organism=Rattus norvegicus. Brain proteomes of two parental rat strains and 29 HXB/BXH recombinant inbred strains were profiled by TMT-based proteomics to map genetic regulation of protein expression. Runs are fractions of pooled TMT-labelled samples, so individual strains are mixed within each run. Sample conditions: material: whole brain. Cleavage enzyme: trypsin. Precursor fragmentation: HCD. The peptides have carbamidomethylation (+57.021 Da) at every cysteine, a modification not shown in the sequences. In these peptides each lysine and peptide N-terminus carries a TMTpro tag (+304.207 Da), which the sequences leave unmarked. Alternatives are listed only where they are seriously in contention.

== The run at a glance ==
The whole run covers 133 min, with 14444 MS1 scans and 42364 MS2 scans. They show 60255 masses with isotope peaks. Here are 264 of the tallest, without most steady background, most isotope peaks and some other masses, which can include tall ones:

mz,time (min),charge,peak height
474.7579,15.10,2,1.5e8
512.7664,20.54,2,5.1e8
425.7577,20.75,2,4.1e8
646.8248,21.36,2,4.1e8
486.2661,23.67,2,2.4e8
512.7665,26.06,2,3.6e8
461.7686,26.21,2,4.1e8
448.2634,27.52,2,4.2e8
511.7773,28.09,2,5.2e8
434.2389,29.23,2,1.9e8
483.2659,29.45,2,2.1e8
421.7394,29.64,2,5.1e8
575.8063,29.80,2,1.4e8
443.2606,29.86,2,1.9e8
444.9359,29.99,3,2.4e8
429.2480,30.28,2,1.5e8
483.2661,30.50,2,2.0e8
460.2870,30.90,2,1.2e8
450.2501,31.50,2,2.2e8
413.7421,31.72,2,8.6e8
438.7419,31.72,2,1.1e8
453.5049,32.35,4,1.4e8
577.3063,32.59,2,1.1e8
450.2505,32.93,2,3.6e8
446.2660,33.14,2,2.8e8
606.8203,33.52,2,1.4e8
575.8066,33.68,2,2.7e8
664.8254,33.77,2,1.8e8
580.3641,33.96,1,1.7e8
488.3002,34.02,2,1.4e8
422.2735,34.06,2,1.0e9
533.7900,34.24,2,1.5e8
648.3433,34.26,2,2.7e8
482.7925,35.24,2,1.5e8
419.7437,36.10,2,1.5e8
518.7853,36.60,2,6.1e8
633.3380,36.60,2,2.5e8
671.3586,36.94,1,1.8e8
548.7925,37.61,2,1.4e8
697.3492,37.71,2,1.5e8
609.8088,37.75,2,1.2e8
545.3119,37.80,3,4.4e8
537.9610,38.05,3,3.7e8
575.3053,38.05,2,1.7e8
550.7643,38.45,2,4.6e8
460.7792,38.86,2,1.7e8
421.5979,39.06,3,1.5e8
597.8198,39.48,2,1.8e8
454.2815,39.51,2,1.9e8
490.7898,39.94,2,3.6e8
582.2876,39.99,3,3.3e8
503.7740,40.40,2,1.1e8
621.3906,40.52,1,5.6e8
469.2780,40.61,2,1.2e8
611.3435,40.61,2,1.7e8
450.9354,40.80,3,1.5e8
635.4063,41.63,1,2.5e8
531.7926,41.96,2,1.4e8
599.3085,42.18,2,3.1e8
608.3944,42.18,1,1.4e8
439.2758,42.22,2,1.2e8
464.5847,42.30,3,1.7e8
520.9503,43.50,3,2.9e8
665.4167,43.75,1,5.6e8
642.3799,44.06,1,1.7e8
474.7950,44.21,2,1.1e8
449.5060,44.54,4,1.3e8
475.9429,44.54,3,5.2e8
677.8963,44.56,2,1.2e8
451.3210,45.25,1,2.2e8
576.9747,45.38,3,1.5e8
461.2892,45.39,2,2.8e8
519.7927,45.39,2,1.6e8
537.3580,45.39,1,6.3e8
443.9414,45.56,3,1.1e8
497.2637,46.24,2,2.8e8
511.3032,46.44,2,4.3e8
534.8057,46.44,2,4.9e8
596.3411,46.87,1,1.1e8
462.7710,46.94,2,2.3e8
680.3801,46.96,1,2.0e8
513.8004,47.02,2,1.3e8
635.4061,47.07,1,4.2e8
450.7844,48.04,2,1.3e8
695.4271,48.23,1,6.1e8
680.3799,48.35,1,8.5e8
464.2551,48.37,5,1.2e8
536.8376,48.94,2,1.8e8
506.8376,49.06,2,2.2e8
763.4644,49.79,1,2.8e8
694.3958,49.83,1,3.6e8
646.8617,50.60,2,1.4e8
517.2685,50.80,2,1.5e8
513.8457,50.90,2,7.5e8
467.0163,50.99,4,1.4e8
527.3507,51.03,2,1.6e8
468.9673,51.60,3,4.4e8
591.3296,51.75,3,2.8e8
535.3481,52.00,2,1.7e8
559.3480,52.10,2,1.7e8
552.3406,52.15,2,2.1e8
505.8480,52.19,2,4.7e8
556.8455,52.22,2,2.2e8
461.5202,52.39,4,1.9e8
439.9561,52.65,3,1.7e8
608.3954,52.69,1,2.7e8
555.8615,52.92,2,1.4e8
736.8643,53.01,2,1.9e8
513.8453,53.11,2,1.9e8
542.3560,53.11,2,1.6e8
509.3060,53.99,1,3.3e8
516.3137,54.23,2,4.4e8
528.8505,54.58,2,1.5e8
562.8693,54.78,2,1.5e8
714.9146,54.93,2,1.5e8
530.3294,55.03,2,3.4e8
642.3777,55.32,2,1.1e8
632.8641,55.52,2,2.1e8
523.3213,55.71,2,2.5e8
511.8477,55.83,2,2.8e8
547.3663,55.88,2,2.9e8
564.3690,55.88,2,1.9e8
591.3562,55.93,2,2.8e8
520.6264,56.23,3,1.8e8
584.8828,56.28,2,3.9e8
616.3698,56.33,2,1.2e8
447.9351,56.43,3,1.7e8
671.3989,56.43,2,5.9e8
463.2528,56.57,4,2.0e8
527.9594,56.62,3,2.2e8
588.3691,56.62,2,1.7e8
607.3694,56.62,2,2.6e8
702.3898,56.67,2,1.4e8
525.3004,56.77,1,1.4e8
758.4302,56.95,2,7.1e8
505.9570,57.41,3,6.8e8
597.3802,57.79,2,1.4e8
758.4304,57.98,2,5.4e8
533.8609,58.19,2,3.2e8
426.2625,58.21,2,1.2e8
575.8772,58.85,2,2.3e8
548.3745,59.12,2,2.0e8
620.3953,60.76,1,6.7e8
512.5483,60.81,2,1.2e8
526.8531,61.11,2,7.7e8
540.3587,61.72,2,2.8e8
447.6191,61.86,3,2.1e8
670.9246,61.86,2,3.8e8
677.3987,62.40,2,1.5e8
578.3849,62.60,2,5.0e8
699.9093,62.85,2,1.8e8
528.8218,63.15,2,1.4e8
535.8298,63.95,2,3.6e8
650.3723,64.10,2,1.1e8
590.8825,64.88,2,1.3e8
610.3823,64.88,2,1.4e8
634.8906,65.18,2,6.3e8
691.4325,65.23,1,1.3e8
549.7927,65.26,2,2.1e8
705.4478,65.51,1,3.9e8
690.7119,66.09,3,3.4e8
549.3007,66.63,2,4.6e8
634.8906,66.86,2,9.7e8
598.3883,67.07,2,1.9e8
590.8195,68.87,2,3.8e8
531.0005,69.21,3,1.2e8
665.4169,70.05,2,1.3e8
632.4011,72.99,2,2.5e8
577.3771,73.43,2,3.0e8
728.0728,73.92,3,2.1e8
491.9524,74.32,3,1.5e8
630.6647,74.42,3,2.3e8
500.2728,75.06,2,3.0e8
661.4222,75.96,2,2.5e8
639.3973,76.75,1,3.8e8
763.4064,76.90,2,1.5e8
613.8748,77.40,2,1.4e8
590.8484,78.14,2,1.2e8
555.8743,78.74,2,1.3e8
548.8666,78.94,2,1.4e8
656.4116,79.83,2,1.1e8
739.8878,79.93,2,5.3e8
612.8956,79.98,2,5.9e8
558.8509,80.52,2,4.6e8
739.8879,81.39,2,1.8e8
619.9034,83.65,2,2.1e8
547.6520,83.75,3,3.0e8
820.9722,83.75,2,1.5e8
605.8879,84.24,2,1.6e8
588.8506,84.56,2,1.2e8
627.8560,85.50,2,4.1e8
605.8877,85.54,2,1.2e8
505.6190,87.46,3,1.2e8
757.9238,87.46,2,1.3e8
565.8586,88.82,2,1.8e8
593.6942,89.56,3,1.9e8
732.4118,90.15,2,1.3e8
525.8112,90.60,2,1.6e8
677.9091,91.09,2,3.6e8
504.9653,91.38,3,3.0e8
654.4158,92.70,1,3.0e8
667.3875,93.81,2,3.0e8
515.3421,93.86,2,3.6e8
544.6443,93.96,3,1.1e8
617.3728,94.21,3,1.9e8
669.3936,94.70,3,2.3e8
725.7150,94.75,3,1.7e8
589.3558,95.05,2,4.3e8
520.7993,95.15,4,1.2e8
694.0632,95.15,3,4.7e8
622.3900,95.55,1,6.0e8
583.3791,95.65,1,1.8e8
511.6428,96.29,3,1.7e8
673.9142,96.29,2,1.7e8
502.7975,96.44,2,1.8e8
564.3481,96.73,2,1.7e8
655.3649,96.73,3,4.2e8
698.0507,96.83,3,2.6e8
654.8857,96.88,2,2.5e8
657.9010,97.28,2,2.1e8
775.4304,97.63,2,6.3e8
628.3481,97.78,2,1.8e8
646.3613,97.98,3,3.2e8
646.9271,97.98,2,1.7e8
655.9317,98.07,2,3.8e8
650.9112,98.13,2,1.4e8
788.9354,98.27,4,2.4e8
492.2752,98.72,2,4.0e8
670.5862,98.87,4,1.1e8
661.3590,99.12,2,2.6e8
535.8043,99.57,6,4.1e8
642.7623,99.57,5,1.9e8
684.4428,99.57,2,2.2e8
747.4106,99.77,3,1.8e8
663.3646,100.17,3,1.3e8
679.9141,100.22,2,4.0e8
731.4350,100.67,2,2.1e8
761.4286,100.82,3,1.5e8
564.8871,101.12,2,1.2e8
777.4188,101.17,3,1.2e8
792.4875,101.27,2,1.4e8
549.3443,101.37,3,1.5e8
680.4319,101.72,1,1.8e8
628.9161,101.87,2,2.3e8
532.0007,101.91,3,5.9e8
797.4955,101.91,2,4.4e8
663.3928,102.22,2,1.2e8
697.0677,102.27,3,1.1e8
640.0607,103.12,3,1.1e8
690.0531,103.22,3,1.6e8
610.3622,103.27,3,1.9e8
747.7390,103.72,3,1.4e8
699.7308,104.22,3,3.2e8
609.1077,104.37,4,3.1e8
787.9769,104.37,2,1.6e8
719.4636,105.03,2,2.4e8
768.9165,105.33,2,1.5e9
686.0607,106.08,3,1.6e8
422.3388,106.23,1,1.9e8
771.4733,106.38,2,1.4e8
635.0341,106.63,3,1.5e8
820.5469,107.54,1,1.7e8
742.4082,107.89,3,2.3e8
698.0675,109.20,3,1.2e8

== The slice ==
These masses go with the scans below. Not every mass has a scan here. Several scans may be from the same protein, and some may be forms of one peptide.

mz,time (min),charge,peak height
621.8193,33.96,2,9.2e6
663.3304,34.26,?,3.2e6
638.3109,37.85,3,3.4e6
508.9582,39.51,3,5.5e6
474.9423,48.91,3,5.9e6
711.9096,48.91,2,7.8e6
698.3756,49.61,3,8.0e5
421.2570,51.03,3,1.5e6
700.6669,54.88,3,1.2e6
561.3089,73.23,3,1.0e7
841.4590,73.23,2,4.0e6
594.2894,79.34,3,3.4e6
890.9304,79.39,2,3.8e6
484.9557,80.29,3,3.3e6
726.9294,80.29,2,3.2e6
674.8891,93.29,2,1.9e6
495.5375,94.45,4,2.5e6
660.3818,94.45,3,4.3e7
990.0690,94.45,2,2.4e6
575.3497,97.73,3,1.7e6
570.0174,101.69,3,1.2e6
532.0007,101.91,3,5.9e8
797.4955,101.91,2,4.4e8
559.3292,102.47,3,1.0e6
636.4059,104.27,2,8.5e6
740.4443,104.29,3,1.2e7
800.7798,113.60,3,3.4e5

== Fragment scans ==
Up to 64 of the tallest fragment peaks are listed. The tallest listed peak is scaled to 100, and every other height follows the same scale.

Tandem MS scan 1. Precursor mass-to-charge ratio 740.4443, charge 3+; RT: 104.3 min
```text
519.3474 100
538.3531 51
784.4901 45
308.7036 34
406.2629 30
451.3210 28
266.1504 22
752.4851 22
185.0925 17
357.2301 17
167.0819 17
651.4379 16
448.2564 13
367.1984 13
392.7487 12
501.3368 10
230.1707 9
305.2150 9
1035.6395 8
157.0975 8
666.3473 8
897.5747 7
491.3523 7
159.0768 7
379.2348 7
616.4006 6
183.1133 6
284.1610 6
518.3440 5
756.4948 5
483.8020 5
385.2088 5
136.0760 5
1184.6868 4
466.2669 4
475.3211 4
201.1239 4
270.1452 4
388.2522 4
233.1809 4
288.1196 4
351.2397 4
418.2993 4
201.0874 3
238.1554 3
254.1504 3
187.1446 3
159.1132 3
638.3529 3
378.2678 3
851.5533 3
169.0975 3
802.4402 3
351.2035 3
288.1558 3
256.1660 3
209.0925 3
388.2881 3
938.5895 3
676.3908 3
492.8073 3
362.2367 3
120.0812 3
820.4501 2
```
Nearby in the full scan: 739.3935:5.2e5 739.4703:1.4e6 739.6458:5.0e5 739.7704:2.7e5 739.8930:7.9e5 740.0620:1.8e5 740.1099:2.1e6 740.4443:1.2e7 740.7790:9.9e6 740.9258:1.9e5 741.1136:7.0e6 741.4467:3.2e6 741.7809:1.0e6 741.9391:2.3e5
Candidates, best first:
1. TLPPAISAEPSVTLSK | 0.99
Ion assignments:
  451.3210 y1
  538.3531 y2
  651.4379 y3
  752.4851 y4
  851.5533 y5
  938.5895 y6
  1035.6395 y7
  406.2629 b1
  519.3474 b2
  616.4006 b3
  784.4901 b5
  897.5747 b6
  1184.6868 b9
  501.3368 b2-H2O
  378.2678 a1
  491.3523 a2
  756.4948 a5
  157.0975 PS-CO internal
  159.0768 SA internal
  167.0819 PS-H2O internal
  169.0975 PA internal
  183.1133 IS-H2O internal
  185.0925 PS internal
  201.0874 AE internal
  201.1239 IS internal
  266.1504 PPA internal
  270.1452 SVT-H2O internal
  284.1610 PSV internal
  288.1196 SAE internal
  288.1558 SVT internal
  379.2348 LPPA internal
  385.2088 PSVT internal
  466.2669 PPAIS internal
  305.2150 tag ion

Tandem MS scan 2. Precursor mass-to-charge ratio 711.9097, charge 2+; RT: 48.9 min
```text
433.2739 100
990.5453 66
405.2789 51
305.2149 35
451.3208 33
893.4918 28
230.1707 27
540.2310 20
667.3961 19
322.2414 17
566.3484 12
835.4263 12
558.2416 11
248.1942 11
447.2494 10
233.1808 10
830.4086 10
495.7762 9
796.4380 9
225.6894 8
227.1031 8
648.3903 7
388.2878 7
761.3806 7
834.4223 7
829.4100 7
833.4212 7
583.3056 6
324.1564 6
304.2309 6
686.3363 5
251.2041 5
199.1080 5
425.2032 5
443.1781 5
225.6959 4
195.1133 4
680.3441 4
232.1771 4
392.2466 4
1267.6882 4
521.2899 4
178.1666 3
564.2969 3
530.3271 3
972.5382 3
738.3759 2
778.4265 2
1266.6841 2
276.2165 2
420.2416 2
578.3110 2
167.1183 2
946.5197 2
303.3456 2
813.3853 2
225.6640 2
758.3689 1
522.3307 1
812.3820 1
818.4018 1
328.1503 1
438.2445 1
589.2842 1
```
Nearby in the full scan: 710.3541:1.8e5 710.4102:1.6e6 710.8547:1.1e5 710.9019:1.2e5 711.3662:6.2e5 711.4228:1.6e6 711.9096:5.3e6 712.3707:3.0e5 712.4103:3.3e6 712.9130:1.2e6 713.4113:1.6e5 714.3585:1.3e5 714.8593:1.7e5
Candidates, best first:
1. QPPETDK | 0.98
Ion assignments:
  451.3208 y1
  566.3484 y2
  667.3961 y3
  796.4380 y4
  893.4918 y5
  447.2494 y5(2+)
  990.5453 y6
  495.7762 y6(2+)
  433.2739 b1
  530.3271 b2
  778.4265 y4-H2O
  438.2445 y5-H2O(2+)
  972.5382 y6-H2O
  405.2789 a1
  167.1183 PP-CO internal
  195.1133 PP internal
  199.1080 PE-CO internal
  227.1031 PE internal
  324.1564 PPE internal
  328.1503 PET internal
  425.2032 PPET internal
  443.1781 PETD internal
  540.2310 PPETD internal
  305.2149 tag ion

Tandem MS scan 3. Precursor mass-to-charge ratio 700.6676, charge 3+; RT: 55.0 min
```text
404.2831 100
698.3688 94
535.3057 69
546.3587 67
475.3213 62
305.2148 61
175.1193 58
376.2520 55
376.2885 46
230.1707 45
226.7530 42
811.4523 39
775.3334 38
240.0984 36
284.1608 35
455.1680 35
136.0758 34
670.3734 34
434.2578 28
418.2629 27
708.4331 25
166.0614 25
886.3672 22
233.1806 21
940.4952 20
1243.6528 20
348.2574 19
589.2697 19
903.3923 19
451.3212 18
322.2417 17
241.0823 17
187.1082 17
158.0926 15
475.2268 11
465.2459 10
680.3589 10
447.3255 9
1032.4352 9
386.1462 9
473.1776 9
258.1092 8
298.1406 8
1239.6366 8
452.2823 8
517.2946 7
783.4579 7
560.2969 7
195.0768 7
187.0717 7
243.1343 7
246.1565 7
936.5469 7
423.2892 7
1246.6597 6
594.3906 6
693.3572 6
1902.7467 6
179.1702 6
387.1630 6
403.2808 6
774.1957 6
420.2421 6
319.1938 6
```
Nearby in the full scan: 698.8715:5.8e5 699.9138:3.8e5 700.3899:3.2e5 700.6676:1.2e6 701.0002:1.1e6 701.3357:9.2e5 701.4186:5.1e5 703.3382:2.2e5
Candidates, best first:
1. ETYIEQEQGENANDR | 0.99
Ion assignments:
  175.1193 y1
  475.2268 y4
  589.2697 y5
  775.3334 y7
  903.3923 y8
  1032.4352 y9
  434.2578 b1
  535.3057 b2
  698.3688 b3
  811.4523 b4
  940.4952 b5
  158.0926 y1-NH3
  387.1630 y3-NH3
  886.3672 y8-NH3
  517.2946 b2-H2O
  680.3589 b3-H2O
  670.3734 a3
  783.4579 a4
  136.0758 imm(Y)
  305.2148 tag ion

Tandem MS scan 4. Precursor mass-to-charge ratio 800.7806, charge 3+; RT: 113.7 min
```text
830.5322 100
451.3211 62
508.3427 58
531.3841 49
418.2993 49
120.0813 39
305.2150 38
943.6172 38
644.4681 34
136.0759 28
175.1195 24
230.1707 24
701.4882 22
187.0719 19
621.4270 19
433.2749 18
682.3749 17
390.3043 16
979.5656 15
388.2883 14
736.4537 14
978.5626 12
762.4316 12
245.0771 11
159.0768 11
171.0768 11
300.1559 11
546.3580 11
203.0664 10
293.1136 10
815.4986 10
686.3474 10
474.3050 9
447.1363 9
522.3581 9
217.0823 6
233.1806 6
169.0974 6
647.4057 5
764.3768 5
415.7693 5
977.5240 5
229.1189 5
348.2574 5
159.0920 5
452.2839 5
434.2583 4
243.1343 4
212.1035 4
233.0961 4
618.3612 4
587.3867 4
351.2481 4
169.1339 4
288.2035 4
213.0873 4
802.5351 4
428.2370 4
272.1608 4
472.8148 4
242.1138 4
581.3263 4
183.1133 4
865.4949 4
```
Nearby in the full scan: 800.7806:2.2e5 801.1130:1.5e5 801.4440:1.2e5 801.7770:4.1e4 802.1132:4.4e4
Candidates, best first:
1. ILIGELMTSASDEDLGK | 0.99
Ion assignments:
  451.3211 y1
  508.3427 y2
  621.4270 y3
  736.4537 y4
  865.4949 y5
  418.2993 b1
  531.3841 b2
  644.4681 b3
  701.4882 b4
  830.5322 b5
  943.6172 b6
  390.3043 a1
  802.5351 a5
  159.0768 SA internal
  187.0719 GE internal
  203.0664 SD internal
  217.0823 DE-CO internal
  229.1189 DL internal
  233.0961 MT internal
  243.1343 EL internal
  245.0771 DE internal
  300.1559 IGE internal
  447.1363 SDED internal
  305.2150 tag ion

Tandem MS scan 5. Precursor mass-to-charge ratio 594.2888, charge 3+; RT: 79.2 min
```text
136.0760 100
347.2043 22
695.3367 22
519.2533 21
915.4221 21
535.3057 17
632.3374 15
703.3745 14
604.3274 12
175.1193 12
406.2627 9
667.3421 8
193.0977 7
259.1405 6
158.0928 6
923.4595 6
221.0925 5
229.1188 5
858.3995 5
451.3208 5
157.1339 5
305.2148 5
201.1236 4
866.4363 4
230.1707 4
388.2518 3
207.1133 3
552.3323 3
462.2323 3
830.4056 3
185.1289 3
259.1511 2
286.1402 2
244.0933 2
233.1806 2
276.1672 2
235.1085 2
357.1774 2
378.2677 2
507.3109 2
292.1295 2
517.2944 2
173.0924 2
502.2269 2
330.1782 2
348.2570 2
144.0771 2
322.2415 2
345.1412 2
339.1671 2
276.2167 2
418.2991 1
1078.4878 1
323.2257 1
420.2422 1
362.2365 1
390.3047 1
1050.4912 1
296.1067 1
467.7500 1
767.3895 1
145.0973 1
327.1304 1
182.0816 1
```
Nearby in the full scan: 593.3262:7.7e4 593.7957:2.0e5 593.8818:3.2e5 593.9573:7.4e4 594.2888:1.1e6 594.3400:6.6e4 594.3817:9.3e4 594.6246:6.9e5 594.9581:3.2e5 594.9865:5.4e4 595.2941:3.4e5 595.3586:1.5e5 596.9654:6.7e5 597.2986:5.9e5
Candidates, best first:
1. TECYGYALGDATR | 0.99
Ion assignments:
  175.1193 y1
  276.1672 y2
  347.2043 y3
  462.2323 y4
  519.2533 y5
  632.3374 y6
  703.3745 y7
  866.4363 y8
  923.4595 y9
  406.2627 b1
  535.3057 b2
  695.3367 b3
  858.3995 b4
  915.4221 b5
  1078.4878 b6
  158.0928 y1-NH3
  259.1405 y2-NH3
  330.1782 y3-NH3
  502.2269 y5-NH3
  517.2944 b2-H2O
  378.2677 a1
  507.3109 a2
  667.3421 a3
  830.4056 a4
  1050.4912 a6
  145.0973 AT-CO internal
  157.1339 AL-CO internal
  173.0924 AT internal
  185.1289 AL internal
  193.0977 YG-CO internal
  207.1133 YA-CO internal
  221.0925 YG internal
  235.1085 YA internal
  244.0933 GDA internal
  286.1402 LGD internal
  292.1295 GYA internal
  345.1412 GDAT internal
  357.1774 ALGD internal
  136.0760 imm(Y)
  305.2148 tag ion

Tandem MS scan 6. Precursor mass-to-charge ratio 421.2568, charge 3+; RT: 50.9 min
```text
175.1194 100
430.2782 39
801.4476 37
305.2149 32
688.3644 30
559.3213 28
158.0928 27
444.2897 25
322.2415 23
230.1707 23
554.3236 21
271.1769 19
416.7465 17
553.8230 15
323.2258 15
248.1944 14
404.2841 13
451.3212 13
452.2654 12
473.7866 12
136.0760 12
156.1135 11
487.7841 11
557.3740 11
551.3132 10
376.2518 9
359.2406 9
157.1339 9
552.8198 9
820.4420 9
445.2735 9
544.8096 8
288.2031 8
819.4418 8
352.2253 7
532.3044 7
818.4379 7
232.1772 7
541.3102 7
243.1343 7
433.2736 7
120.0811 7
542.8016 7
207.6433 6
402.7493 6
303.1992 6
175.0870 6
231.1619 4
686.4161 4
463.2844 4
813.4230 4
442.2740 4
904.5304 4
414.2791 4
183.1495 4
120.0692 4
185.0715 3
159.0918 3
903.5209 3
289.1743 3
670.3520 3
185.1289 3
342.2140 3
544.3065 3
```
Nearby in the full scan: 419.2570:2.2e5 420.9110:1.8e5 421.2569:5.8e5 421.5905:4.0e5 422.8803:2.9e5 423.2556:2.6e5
Candidates, best first:
1. RLEEAALR | 0.98
Ion assignments:
  175.1194 y1
  288.2031 y2
  359.2406 y3
  430.2782 y4
  559.3213 y5
  688.3644 y6
  801.4476 y7
  231.1619 b1(2+)
  352.2253 b3(2+)
  416.7465 b4(2+)
  903.5209 b5
  452.2654 b5(2+)
  487.7841 b6(2+)
  158.0928 y1-NH3
  271.1769 y2-NH3
  342.2140 y3-NH3
  541.3102 y5-H2O
  670.3520 y6-H2O
  557.3740 b2-NH3
  686.4161 b3-NH3
  157.1339 AL-CO internal
  185.1289 AL internal
  243.1343 LE internal
  305.2149 tag ion
  904.5304 b5 M+1

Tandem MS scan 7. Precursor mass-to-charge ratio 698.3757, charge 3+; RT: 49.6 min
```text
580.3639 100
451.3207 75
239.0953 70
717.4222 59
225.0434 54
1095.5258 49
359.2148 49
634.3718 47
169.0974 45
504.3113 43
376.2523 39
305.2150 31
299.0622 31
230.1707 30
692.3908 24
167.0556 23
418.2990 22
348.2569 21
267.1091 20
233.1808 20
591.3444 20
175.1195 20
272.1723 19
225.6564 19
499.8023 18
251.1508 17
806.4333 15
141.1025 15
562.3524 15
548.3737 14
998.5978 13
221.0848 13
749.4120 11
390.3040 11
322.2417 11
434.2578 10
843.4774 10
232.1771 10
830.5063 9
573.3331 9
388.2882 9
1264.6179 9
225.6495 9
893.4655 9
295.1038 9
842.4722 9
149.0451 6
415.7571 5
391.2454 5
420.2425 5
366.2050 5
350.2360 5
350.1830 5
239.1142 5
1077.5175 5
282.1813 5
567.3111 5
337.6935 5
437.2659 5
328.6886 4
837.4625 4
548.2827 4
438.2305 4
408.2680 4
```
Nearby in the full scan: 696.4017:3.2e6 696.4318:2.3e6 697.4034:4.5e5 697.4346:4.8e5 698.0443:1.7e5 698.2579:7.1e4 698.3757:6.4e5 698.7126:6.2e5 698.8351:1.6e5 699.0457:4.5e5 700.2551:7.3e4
Candidates, best first:
1. AQSTGGSSDPALHEK | 0.99
Ion assignments:
  451.3207 y1
  580.3639 y2
  717.4222 y3
  359.2148 y3(2+)
  830.5063 y4
  415.7571 y4(2+)
  998.5978 y6
  499.8023 y6(2+)
  376.2523 b1
  504.3113 b2
  591.3444 b3
  692.3908 b4
  749.4120 b5
  806.4333 b6
  893.4655 b7
  1095.5258 b9
  562.3524 y2-H2O
  573.3331 b3-H2O
  1077.5175 b9-H2O
  348.2569 a1
  141.1025 PA-CO internal
  169.0974 PA internal
  239.1142 HE-CO internal
  251.1508 LH internal
  267.1091 HE internal
  282.1813 PAL internal
  548.2827 PALHE internal
  305.2150 tag ion

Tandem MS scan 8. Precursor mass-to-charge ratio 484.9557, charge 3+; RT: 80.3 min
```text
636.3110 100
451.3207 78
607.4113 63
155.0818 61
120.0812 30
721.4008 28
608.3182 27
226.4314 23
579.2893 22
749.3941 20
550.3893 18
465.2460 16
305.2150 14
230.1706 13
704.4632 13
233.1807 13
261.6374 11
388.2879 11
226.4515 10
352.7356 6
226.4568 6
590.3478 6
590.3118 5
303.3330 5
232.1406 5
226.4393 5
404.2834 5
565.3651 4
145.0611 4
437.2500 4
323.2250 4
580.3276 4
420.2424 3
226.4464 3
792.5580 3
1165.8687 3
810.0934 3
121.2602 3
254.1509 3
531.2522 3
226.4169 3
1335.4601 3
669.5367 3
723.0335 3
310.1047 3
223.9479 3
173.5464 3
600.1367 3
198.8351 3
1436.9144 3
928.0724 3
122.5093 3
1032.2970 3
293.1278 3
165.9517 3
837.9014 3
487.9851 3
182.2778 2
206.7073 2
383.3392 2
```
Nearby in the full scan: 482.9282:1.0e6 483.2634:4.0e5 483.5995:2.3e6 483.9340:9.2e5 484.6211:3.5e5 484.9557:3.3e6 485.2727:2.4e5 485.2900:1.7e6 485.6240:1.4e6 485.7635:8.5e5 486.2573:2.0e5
Candidates, best first:
1. CGGGLPGVK | 0.99
Ion assignments:
  451.3207 y1
  550.3893 y2
  607.4113 y3
  704.4632 y4
  352.7356 y4(2+)
  465.2460 b1
  579.2893 b3
  636.3110 b4
  749.3941 b5
  437.2500 a1
  608.3182 a4
  721.4008 a5
  155.0818 PG internal
  254.1509 PGV internal
  305.2150 tag ion

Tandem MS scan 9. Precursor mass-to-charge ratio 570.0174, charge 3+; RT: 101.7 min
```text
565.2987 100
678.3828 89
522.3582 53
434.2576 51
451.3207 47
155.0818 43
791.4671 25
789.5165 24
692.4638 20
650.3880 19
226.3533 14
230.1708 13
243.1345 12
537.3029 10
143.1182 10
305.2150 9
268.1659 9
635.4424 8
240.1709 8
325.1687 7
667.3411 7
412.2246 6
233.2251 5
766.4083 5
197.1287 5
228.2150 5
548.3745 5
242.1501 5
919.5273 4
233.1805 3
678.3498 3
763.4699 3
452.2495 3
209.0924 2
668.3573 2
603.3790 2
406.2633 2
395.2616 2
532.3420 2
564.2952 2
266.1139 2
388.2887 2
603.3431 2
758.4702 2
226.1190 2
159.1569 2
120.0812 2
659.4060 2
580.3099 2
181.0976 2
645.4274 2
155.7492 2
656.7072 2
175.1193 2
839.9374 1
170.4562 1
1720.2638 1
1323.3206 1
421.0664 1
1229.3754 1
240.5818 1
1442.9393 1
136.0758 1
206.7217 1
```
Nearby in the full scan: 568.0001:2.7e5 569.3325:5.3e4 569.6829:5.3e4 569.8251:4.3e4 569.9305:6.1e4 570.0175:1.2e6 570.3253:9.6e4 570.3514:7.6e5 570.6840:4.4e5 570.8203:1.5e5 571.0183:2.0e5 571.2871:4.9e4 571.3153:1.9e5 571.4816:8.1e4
Candidates, best first:
1. EMIIQPGIAK | 0.99
Ion assignments:
  451.3207 y1
  522.3582 y2
  635.4424 y3
  692.4638 y4
  789.5165 y5
  395.2616 y5(2+)
  434.2576 b1
  565.2987 b2
  678.3828 b3
  791.4671 b4
  919.5273 b5
  406.2633 a1
  537.3029 a2
  650.3880 a3
  763.4699 a4
  155.0818 PG internal
  226.1190 QP internal
  242.1501 IQ internal
  268.1659 PGI internal
  305.2150 tag ion

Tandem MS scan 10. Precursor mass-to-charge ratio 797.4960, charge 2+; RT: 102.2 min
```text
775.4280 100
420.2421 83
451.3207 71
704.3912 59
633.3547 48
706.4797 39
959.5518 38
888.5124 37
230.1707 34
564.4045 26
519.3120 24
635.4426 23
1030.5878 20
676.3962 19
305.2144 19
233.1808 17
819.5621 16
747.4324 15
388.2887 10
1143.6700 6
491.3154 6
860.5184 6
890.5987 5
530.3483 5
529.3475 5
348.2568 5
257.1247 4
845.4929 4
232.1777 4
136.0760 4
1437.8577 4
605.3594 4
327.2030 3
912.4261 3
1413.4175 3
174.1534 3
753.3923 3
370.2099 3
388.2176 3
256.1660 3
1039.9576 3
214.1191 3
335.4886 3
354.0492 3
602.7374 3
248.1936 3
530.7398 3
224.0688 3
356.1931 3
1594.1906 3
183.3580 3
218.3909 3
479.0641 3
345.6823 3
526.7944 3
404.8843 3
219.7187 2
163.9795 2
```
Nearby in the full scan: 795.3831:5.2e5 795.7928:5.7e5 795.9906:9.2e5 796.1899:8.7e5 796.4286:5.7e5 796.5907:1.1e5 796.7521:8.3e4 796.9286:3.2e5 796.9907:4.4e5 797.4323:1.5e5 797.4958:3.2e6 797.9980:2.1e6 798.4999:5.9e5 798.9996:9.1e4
Candidates, best first:
1. DVNAAIAAIK | 0.99
Ion assignments:
  451.3207 y1
  564.4045 y2
  635.4426 y3
  706.4797 y4
  819.5621 y5
  890.5987 y6
  420.2421 b1
  519.3120 b2
  633.3547 b3
  704.3912 b4
  775.4280 b5
  888.5124 b6
  959.5518 b7
  1030.5878 b8
  1143.6700 b9
  491.3154 a2
  605.3594 a3
  676.3962 a4
  747.4324 a5
  860.5184 a6
  214.1191 VN internal
  256.1660 AAI internal
  257.1247 NAA internal
  327.2030 AAIA internal
  356.1931 VNAA internal
  370.2099 NAAI internal
  305.2144 tag ion

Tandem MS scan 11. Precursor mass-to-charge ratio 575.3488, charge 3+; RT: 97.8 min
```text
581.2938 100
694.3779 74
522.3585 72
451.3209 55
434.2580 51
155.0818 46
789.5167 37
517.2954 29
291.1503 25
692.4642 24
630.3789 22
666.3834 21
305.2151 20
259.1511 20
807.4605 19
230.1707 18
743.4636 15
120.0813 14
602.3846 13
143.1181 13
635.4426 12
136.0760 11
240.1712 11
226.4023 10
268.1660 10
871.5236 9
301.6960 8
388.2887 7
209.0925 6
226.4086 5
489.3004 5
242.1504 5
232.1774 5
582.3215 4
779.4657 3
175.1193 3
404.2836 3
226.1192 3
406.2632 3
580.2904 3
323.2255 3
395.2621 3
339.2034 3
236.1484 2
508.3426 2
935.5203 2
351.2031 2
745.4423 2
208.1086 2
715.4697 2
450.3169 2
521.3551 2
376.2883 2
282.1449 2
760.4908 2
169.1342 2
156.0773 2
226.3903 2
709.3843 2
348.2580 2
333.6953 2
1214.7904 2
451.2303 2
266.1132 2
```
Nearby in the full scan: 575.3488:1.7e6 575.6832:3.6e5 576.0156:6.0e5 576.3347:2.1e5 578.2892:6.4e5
Relative to scan 9, this peptide measures about 15.99 Da heavier. Shared peaks include scan 9's b1, y1, y2, y3, y4, y5 and y5(2+). Shifted by that mass: scan 9's b2 to 581.2938, b3 to 694.3779, b4 to 807.4605, b5 to 935.5203.
Candidates, best first:
1. EM[Oxidation]IIQPGIAK | 0.99
Ion assignments:
  451.3209 y1
  522.3585 y2
  635.4426 y3
  692.4642 y4
  789.5167 y5
  395.2621 y5(2+)
  434.2580 b1
  581.2938 b2
  694.3779 b3
  807.4605 b4
  935.5203 b5
  517.2954 b2-CH4SO
  630.3789 b3-CH4SO
  743.4636 b4-CH4SO
  871.5236 b5-CH4SO
  406.2632 a1
  666.3834 a3
  779.4657 a4
  155.0818 PG internal
  226.1192 QP internal
  242.1504 IQ internal
  268.1660 PGI internal
  339.2034 IQP internal
  305.2151 tag ion

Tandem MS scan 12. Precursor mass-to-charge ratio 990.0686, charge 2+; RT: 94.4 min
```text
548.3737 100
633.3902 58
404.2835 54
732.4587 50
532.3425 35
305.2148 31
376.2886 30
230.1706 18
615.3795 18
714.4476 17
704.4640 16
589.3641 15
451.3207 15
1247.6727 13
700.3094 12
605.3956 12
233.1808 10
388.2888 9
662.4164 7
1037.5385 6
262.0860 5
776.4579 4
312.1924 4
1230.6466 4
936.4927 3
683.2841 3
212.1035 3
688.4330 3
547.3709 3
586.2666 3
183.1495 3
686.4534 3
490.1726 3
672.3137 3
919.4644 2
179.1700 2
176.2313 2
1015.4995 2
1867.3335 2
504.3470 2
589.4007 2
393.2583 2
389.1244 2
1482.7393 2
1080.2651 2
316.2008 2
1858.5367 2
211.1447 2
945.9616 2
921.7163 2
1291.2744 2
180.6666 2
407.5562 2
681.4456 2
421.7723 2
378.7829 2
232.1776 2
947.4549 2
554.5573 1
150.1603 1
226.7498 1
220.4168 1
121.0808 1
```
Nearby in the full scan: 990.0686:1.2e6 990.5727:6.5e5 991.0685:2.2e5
Candidates, best first:
1. VQTVPLTCNNPK | 0.99
Ion assignments:
  451.3207 y1
  548.3737 y2
  662.4164 y3
  776.4579 y4
  936.4927 y5
  1037.5385 y6
  1247.6727 y8
  404.2835 b1
  532.3425 b2
  633.3902 b3
  732.4587 b4
  919.4644 y5-NH3
  1230.6466 y8-NH3
  615.3795 b3-H2O
  714.4476 b4-H2O
  376.2886 a1
  504.3470 a2
  605.3956 a3
  704.4640 a4
  183.1495 PL-CO internal
  211.1447 PL internal
  212.1035 NP internal
  262.0860 TC internal
  312.1924 PLT internal
  389.1244 CNN internal
  490.1726 TCNN internal
  586.2666 PLTCN internal
  700.3094 PLTCNN internal
  305.2148 tag ion

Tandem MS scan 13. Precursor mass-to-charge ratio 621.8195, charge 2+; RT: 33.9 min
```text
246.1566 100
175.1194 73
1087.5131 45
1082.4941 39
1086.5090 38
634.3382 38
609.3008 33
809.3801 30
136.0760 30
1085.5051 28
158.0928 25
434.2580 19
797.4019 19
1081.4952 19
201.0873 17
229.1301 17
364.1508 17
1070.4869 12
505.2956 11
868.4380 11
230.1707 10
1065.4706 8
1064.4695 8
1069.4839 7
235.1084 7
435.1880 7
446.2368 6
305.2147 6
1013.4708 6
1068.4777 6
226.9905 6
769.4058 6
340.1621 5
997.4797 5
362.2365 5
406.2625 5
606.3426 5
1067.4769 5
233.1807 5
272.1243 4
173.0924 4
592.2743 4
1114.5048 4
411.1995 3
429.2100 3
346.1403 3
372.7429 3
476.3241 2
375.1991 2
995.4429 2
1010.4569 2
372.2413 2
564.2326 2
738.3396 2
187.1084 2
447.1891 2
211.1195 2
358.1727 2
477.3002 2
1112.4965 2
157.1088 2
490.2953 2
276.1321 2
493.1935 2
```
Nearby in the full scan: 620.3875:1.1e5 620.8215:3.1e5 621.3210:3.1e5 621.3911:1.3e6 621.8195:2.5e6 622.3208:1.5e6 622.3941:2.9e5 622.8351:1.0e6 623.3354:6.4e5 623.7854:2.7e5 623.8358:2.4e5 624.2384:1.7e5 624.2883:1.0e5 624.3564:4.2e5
Candidates, best first:
1. EAEYAEAR | 0.99
Ion assignments:
  175.1194 y1
  246.1566 y2
  375.1991 y3
  446.2368 y4
  609.3008 y5
  738.3396 y6
  809.3801 y7
  434.2580 b1
  505.2956 b2
  634.3382 b3
  797.4019 b4
  868.4380 b5
  997.4797 b6
  157.1088 y1-H2O
  158.0928 y1-NH3
  229.1301 y2-NH3
  358.1727 y3-NH3
  429.2100 y4-NH3
  592.2743 y5-NH3
  406.2625 a1
  477.3002 a2
  606.3426 a3
  769.4058 a4
  173.0924 AE-CO internal
  201.0873 AE internal
  235.1084 YA internal
  272.1243 AEA internal
  346.1403 AEY-H2O internal
  364.1508 AEY internal
  435.1880 AEYA internal
  493.1935 EYAE internal
  136.0760 imm(Y)
  305.2147 tag ion

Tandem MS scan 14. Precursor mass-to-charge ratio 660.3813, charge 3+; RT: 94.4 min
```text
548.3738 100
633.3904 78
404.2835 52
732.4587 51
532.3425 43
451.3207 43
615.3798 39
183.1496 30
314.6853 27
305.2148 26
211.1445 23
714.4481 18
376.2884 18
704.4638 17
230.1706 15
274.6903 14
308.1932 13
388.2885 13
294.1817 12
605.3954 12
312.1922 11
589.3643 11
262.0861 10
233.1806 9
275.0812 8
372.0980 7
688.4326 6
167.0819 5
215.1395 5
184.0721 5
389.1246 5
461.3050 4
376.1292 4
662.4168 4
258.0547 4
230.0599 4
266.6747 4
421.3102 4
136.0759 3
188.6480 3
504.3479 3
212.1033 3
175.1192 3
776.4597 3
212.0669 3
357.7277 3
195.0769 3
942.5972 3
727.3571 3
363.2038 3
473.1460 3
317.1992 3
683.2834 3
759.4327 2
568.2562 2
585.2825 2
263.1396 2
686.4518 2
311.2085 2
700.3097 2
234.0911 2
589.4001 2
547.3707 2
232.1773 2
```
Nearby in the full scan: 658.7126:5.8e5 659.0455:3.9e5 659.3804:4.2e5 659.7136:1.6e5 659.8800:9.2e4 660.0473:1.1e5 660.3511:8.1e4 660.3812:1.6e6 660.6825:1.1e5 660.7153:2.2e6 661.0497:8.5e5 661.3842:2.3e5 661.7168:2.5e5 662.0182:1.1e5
Same neutral mass as scan 12, at another charge and at about the same time. Shared peaks include that scan's b1, b2, b3, b4, y1, y2, y3 and y4.
Candidates, best first:
1. VQTVPLTCNNPK | 0.99
Ion assignments:
  451.3207 y1
  548.3738 y2
  274.6903 y2(2+)
  662.4168 y3
  776.4597 y4
  404.2835 b1
  532.3425 b2
  633.3904 b3
  732.4587 b4
  942.5972 b6
  759.4327 y4-NH3
  615.3798 b3-H2O
  714.4481 b4-H2O
  376.2884 a1
  504.3479 a2
  605.3954 a3
  704.4638 a4
  183.1496 PL-CO internal
  211.1445 PL internal
  212.1033 NP internal
  215.1395 LT internal
  234.0911 TC-CO internal
  262.0861 TC internal
  275.0812 CN internal
  294.1817 PLT-H2O internal
  312.1922 PLT internal
  376.1292 TCN internal
  389.1246 CNN internal
  700.3097 PLTCNN internal
  305.2148 tag ion

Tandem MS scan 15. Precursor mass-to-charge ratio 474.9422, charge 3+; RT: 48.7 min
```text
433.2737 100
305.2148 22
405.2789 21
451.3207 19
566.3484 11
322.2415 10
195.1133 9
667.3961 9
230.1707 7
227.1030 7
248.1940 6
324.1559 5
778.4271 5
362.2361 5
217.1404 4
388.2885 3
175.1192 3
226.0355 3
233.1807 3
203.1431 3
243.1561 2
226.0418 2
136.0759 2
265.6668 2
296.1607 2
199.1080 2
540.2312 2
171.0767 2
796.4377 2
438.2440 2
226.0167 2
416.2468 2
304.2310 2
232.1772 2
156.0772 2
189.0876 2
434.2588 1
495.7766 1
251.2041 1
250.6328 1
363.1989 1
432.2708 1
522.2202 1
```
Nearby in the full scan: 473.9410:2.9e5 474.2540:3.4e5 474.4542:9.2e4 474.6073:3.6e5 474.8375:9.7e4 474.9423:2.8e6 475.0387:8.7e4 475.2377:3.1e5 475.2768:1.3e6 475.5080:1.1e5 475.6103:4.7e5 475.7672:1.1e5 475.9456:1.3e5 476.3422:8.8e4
Same neutral mass as scan 2, in a different charge state and at about the same time. Shared peaks include scan 2's b1, y1, y2, y3, y4 and y6(2+).
Candidates, best first:
1. QPPETDK | 0.99
Ion assignments:
  451.3207 y1
  566.3484 y2
  667.3961 y3
  796.4377 y4
  495.7766 y6(2+)
  433.2737 b1
  778.4271 y4-H2O
  438.2440 y5-H2O(2+)
  405.2789 a1
  195.1133 PP internal
  199.1080 PE-CO internal
  227.1030 PE internal
  324.1559 PPE internal
  540.2312 PPETD internal
  305.2148 tag ion

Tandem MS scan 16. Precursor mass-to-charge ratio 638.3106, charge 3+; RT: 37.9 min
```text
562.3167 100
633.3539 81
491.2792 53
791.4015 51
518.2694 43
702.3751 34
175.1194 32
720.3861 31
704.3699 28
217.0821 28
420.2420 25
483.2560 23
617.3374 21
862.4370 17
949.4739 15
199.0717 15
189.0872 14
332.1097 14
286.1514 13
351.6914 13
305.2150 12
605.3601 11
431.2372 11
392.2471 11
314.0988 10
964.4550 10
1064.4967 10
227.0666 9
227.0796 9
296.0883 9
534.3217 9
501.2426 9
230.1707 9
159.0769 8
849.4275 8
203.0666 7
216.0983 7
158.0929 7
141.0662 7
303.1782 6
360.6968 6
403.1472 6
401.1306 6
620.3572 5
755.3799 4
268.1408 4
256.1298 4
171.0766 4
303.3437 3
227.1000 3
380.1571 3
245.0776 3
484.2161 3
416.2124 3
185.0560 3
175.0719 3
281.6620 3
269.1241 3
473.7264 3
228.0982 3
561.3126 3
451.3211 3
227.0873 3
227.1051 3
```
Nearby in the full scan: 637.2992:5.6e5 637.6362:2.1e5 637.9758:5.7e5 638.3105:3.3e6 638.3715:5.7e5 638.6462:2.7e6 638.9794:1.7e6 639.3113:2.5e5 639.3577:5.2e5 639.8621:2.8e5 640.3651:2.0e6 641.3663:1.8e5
Candidates, best first:
1. DAAASEDSASSVSQQR | 0.99
Ion assignments:
  175.1194 y1
  303.1782 y2
  431.2372 y3
  518.2694 y4
  617.3374 y5
  704.3699 y6
  791.4015 y7
  862.4370 y8
  949.4739 y9
  1064.4967 y10
  420.2420 b1
  491.2792 b2
  562.3167 b3
  633.3539 b4
  720.3861 b5
  849.4275 b6
  964.4550 b7
  158.0929 y1-NH3
  286.1514 y2-NH3
  501.2426 y4-NH3
  702.3751 b5-H2O
  392.2471 a1
  534.3217 a3
  605.3601 a4
  141.0662 AS-H2O internal
  159.0769 AS internal
  175.0719 SS internal
  185.0560 DS-H2O internal
  189.0872 SE-CO internal
  199.0717 SE-H2O internal
  203.0666 DS internal
  216.0983 SQ internal
  217.0821 SE internal
  227.0666 ED-H2O internal
  245.0776 ED internal
  314.0988 SED-H2O internal
  332.1097 SED internal
  403.1472 ASED internal
  305.2150 tag ion

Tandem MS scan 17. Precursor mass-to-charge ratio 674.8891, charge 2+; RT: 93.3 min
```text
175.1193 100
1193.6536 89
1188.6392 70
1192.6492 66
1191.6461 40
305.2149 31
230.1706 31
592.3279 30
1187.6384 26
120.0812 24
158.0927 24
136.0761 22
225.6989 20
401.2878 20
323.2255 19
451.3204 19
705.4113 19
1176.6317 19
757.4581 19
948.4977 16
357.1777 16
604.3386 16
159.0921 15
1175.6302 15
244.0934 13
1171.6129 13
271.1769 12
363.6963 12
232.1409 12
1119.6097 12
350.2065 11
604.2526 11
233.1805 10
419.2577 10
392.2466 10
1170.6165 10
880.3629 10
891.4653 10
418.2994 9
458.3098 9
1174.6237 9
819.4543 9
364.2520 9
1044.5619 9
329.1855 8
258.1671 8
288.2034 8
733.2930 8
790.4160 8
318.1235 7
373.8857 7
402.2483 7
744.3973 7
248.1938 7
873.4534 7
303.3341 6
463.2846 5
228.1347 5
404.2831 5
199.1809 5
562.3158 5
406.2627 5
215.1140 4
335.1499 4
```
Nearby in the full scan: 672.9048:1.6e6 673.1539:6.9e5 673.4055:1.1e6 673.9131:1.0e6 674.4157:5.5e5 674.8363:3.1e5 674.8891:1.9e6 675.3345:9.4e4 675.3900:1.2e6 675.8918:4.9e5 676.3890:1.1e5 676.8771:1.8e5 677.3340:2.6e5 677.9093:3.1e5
Candidates, best first:
1. NGQWTLIGR | 0.99
Ion assignments:
  175.1193 y1
  232.1409 y2
  458.3098 y4
  419.2577 b1
  604.3386 b3
  790.4160 b4
  891.4653 b5
  158.0927 y1-NH3
  215.1140 y2-NH3
  271.1769 y5-H2O(2+)
  873.4534 b5-H2O
  159.0921 imm(W)
  305.2149 tag ion

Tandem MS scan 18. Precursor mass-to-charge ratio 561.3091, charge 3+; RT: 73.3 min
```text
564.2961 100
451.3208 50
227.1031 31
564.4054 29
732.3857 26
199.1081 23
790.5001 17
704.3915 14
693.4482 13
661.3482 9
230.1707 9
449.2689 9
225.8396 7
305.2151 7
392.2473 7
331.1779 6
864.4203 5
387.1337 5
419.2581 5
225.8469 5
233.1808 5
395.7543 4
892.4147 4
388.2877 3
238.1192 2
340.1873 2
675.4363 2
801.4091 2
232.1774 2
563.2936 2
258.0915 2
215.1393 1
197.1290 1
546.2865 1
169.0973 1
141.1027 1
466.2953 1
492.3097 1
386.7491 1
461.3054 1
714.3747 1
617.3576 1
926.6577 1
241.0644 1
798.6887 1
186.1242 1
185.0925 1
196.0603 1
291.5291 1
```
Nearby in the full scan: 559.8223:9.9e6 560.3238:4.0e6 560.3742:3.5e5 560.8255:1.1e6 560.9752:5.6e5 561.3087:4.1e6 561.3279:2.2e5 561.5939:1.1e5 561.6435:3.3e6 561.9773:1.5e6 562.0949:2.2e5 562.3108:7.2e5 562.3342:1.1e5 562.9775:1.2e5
Candidates, best first:
1. SGDPACPEIK | 0.99
Ion assignments:
  451.3208 y1
  564.4054 y2
  693.4482 y3
  790.5001 y4
  395.7543 y4(2+)
  392.2473 b1
  449.2689 b2
  564.2961 b3
  661.3482 b4
  732.3857 b5
  892.4147 b6
  675.4363 y3-H2O
  386.7491 y4-H2O(2+)
  546.2865 b3-H2O
  714.3747 b5-H2O
  704.3915 a5
  864.4203 a6
  141.1027 PA-CO internal
  169.0973 PA internal
  199.1081 PE-CO internal
  227.1031 PE internal
  258.0915 CP internal
  340.1873 PEI internal
  387.1337 CPE internal
  305.2151 tag ion

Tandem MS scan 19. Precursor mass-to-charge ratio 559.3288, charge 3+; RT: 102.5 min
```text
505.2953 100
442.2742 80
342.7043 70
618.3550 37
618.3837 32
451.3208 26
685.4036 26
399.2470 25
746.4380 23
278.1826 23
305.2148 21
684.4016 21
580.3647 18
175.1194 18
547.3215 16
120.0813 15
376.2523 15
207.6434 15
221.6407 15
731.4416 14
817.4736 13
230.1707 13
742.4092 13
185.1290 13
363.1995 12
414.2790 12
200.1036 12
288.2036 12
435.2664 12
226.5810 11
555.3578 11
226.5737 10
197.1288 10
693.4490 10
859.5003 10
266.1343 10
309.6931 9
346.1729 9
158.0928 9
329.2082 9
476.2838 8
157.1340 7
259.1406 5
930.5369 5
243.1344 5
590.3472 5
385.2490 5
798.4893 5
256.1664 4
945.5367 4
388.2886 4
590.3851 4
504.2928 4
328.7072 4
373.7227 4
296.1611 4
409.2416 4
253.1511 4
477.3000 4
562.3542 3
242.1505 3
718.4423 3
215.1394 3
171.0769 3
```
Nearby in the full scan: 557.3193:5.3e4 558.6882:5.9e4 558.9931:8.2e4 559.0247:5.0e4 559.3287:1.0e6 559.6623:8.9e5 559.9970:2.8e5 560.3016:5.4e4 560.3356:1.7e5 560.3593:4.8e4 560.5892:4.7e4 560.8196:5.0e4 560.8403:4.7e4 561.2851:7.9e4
Candidates, best first:
1. AELQAQLAALSTR | 0.99
Ion assignments:
  175.1194 y1
  363.1995 y3
  476.2838 y4
  547.3215 y5
  618.3550 y6
  731.4416 y7
  859.5003 y8
  930.5369 y9
  376.2523 b1
  505.2953 b2
  618.3837 b3
  746.4380 b4
  817.4736 b5
  945.5367 b6
  158.0928 y1-NH3
  259.1406 y2-NH3
  346.1729 y3-NH3
  477.3000 a2
  590.3851 a3
  718.4423 a4
  256.1664 LAA internal
  305.2148 tag ion

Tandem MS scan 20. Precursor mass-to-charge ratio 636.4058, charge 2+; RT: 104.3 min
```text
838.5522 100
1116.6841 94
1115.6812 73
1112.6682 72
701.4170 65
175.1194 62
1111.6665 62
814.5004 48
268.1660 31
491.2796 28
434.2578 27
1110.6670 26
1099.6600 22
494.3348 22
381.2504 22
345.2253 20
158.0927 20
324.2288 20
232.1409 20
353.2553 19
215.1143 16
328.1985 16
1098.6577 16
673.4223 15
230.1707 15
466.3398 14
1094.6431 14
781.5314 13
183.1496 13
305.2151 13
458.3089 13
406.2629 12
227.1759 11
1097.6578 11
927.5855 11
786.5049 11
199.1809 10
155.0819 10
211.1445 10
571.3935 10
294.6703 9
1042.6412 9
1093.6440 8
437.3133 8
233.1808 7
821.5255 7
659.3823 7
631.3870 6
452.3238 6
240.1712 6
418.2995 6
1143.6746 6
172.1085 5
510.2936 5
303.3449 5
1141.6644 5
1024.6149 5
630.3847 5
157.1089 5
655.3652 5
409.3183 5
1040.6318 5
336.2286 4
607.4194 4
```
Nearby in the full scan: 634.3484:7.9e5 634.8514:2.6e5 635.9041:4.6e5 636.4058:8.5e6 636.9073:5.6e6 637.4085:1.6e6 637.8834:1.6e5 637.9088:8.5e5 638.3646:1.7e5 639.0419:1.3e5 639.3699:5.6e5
Candidates, best first:
1. EGPLLILGR | 0.99
Ion assignments:
  175.1194 y1
  232.1409 y2
  345.2253 y3
  458.3089 y4
  571.3935 y5
  781.5314 y7
  838.5522 y8
  434.2578 b1
  491.2796 b2
  701.4170 b4
  814.5004 b5
  927.5855 b6
  157.1089 y1-H2O
  158.0927 y1-NH3
  215.1143 y2-NH3
  328.1985 y3-NH3
  821.5255 y8-NH3
  406.2629 a1
  673.4223 a4
  786.5049 a5
  268.1660 GPL internal
  324.2288 PLL internal
  381.2504 GPLL internal
  437.3133 PLLI internal
  607.4194 PLLILG internal
  305.2151 tag ion

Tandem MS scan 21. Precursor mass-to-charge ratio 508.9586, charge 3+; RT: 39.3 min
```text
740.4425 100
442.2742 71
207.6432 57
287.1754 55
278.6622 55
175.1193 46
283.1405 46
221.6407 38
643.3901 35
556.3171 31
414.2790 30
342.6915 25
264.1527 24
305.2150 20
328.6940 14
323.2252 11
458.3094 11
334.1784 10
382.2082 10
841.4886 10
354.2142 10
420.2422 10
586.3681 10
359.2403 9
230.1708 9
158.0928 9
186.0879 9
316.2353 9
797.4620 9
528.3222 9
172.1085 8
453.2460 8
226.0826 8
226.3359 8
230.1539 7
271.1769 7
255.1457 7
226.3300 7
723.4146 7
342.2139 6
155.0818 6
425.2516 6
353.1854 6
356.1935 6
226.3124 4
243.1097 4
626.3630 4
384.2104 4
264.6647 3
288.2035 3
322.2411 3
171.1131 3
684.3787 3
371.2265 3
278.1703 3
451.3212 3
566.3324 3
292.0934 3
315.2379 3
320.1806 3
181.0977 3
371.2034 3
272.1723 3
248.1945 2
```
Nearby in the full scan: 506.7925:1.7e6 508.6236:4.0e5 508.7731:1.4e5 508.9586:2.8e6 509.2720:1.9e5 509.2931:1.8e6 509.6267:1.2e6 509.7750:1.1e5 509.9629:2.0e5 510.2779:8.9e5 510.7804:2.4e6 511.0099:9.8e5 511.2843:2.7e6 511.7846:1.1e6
Candidates, best first:
1. HNQTPGQVALR | 0.99
Ion assignments:
  175.1193 y1
  288.2035 y2
  359.2403 y3
  458.3094 y4
  586.3681 y5
  643.3901 y6
  740.4425 y7
  841.4886 y8
  442.2742 b1
  221.6407 b1(2+)
  556.3171 b2
  278.6622 b2(2+)
  684.3787 b3
  342.6915 b3(2+)
  158.0928 y1-NH3
  271.1769 y2-NH3
  342.2139 y3-NH3
  626.3630 y6-NH3
  723.4146 y7-NH3
  334.1784 b3-NH3(2+)
  384.2104 b4-H2O(2+)
  414.2790 a1
  528.3222 a2
  155.0818 PG internal
  171.1131 VA internal
  186.0879 GQ internal
  243.1097 NQ internal
  283.1405 PGQ internal
  356.1935 GQVA internal
  382.2082 PGQV internal
  453.2460 PGQVA internal
  566.3324 PGQVAL internal
  305.2150 tag ion

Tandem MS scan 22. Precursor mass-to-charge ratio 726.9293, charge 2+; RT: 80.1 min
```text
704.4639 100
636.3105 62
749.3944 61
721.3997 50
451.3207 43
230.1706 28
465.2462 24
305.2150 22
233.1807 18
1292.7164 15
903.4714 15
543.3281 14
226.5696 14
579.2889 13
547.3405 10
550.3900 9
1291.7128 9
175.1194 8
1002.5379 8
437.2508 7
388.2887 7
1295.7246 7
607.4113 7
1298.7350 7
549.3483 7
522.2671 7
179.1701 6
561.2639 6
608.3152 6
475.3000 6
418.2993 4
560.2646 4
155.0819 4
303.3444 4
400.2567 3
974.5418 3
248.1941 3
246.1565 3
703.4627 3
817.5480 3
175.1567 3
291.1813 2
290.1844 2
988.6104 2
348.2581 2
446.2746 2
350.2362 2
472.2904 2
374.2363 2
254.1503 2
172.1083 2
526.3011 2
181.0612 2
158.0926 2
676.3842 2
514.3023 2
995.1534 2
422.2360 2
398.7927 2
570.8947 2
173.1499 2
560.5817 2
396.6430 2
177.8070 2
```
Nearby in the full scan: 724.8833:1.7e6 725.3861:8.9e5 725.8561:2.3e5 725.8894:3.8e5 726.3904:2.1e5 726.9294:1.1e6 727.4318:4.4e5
Same neutral mass as scan 8, in a different charge state and at about the same time. Recurring here: scan 8's b1, b3, b4, b5, y1, y2, y3 and y4.
Candidates, best first:
1. CGGGLPGVK | 0.99
Ion assignments:
  451.3207 y1
  550.3900 y2
  607.4113 y3
  704.4639 y4
  817.5480 y5
  988.6104 y8
  465.2462 b1
  522.2671 b2
  579.2889 b3
  636.3105 b4
  749.3944 b5
  903.4714 b7
  1002.5379 b8
  437.2508 a1
  608.3152 a4
  721.3997 a5
  974.5418 a8
  155.0819 PG internal
  254.1503 PGV internal
  305.2150 tag ion

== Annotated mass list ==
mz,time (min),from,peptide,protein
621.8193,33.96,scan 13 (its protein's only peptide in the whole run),EAEYAEAR,Szrd1 (rests on one peptide)
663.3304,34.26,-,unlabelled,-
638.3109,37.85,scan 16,DAAASEDSASSVSQQR,Tp53bp1
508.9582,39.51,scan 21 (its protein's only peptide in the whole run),HNQTPGQVALR,Akr1c15 (rests on one peptide)
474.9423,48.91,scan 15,QPPETDK,Mtdh
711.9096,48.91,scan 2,QPPETDK,Mtdh
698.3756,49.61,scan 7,AQSTGGSSDPALHEK,Golga3
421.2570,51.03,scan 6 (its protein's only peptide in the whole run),RLEEAALR,Ccdc47 (rests on one peptide)
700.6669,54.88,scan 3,ETYIEQEQGENANDR,Dis3
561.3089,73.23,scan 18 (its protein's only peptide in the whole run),SGDPACPEIK,Rap1gap (rests on one peptide)
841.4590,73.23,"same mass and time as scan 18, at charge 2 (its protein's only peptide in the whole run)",SGDPACPEIK,Rap1gap (rests on one peptide)
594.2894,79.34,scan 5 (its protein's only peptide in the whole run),TECYGYALGDATR,Ppp5c (rests on one peptide)
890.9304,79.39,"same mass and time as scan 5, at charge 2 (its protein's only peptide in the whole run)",TECYGYALGDATR,Ppp5c (rests on one peptide)
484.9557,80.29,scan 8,CGGGLPGVK,Bcan
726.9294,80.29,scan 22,CGGGLPGVK,Bcan
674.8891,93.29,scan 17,NGQWTLIGR,Pam
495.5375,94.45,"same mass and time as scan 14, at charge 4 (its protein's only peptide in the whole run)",VQTVPLTCNNPK,A1i3 (or a close relative) (rests on one peptide)
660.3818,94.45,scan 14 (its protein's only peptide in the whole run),VQTVPLTCNNPK,A1i3 (or a close relative) (rests on one peptide)
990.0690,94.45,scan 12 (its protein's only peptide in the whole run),VQTVPLTCNNPK,A1i3 (or a close relative) (rests on one peptide)
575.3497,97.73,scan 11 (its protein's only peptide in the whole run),EM[Oxidation]IIQPGIAK,Tbc1d13 (rests on one peptide)
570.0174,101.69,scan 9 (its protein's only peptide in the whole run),EMIIQPGIAK,Tbc1d13 (rests on one peptide)
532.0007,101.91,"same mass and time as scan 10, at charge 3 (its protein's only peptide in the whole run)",DVNAAIAAIK,Tuba4a (rests on one peptide)
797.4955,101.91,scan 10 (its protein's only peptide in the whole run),DVNAAIAAIK,Tuba4a (rests on one peptide)
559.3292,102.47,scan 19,AELQAQLAALSTR,Golga3
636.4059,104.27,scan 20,EGPLLILGR,Pam
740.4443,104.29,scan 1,TLPPAISAEPSVTLSK,Mtdh
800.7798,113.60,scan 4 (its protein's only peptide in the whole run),ILIGELMTSASDEDLGK,Dennd5b (rests on one peptide)

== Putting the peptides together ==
- Scans 1, 2 and 15: 2 peptides of Protein LYRIC (Mtdh, Q9Z1W6). These scans cover residues 150-156 and 510-525 of its 581 residues.
- Scans 7 and 19: 2 peptides of Golgin A3 (Golga3, D3ZLD5). These scans cover residues 432-444 and 1025-1039 of its 1487 residues.
- Scans 17 and 20: 2 peptides of Peptidylglycine alpha-amidating monooxygenase (Pam, P14925). These scans cover residues 257-265 and 614-622 of its 976 residues.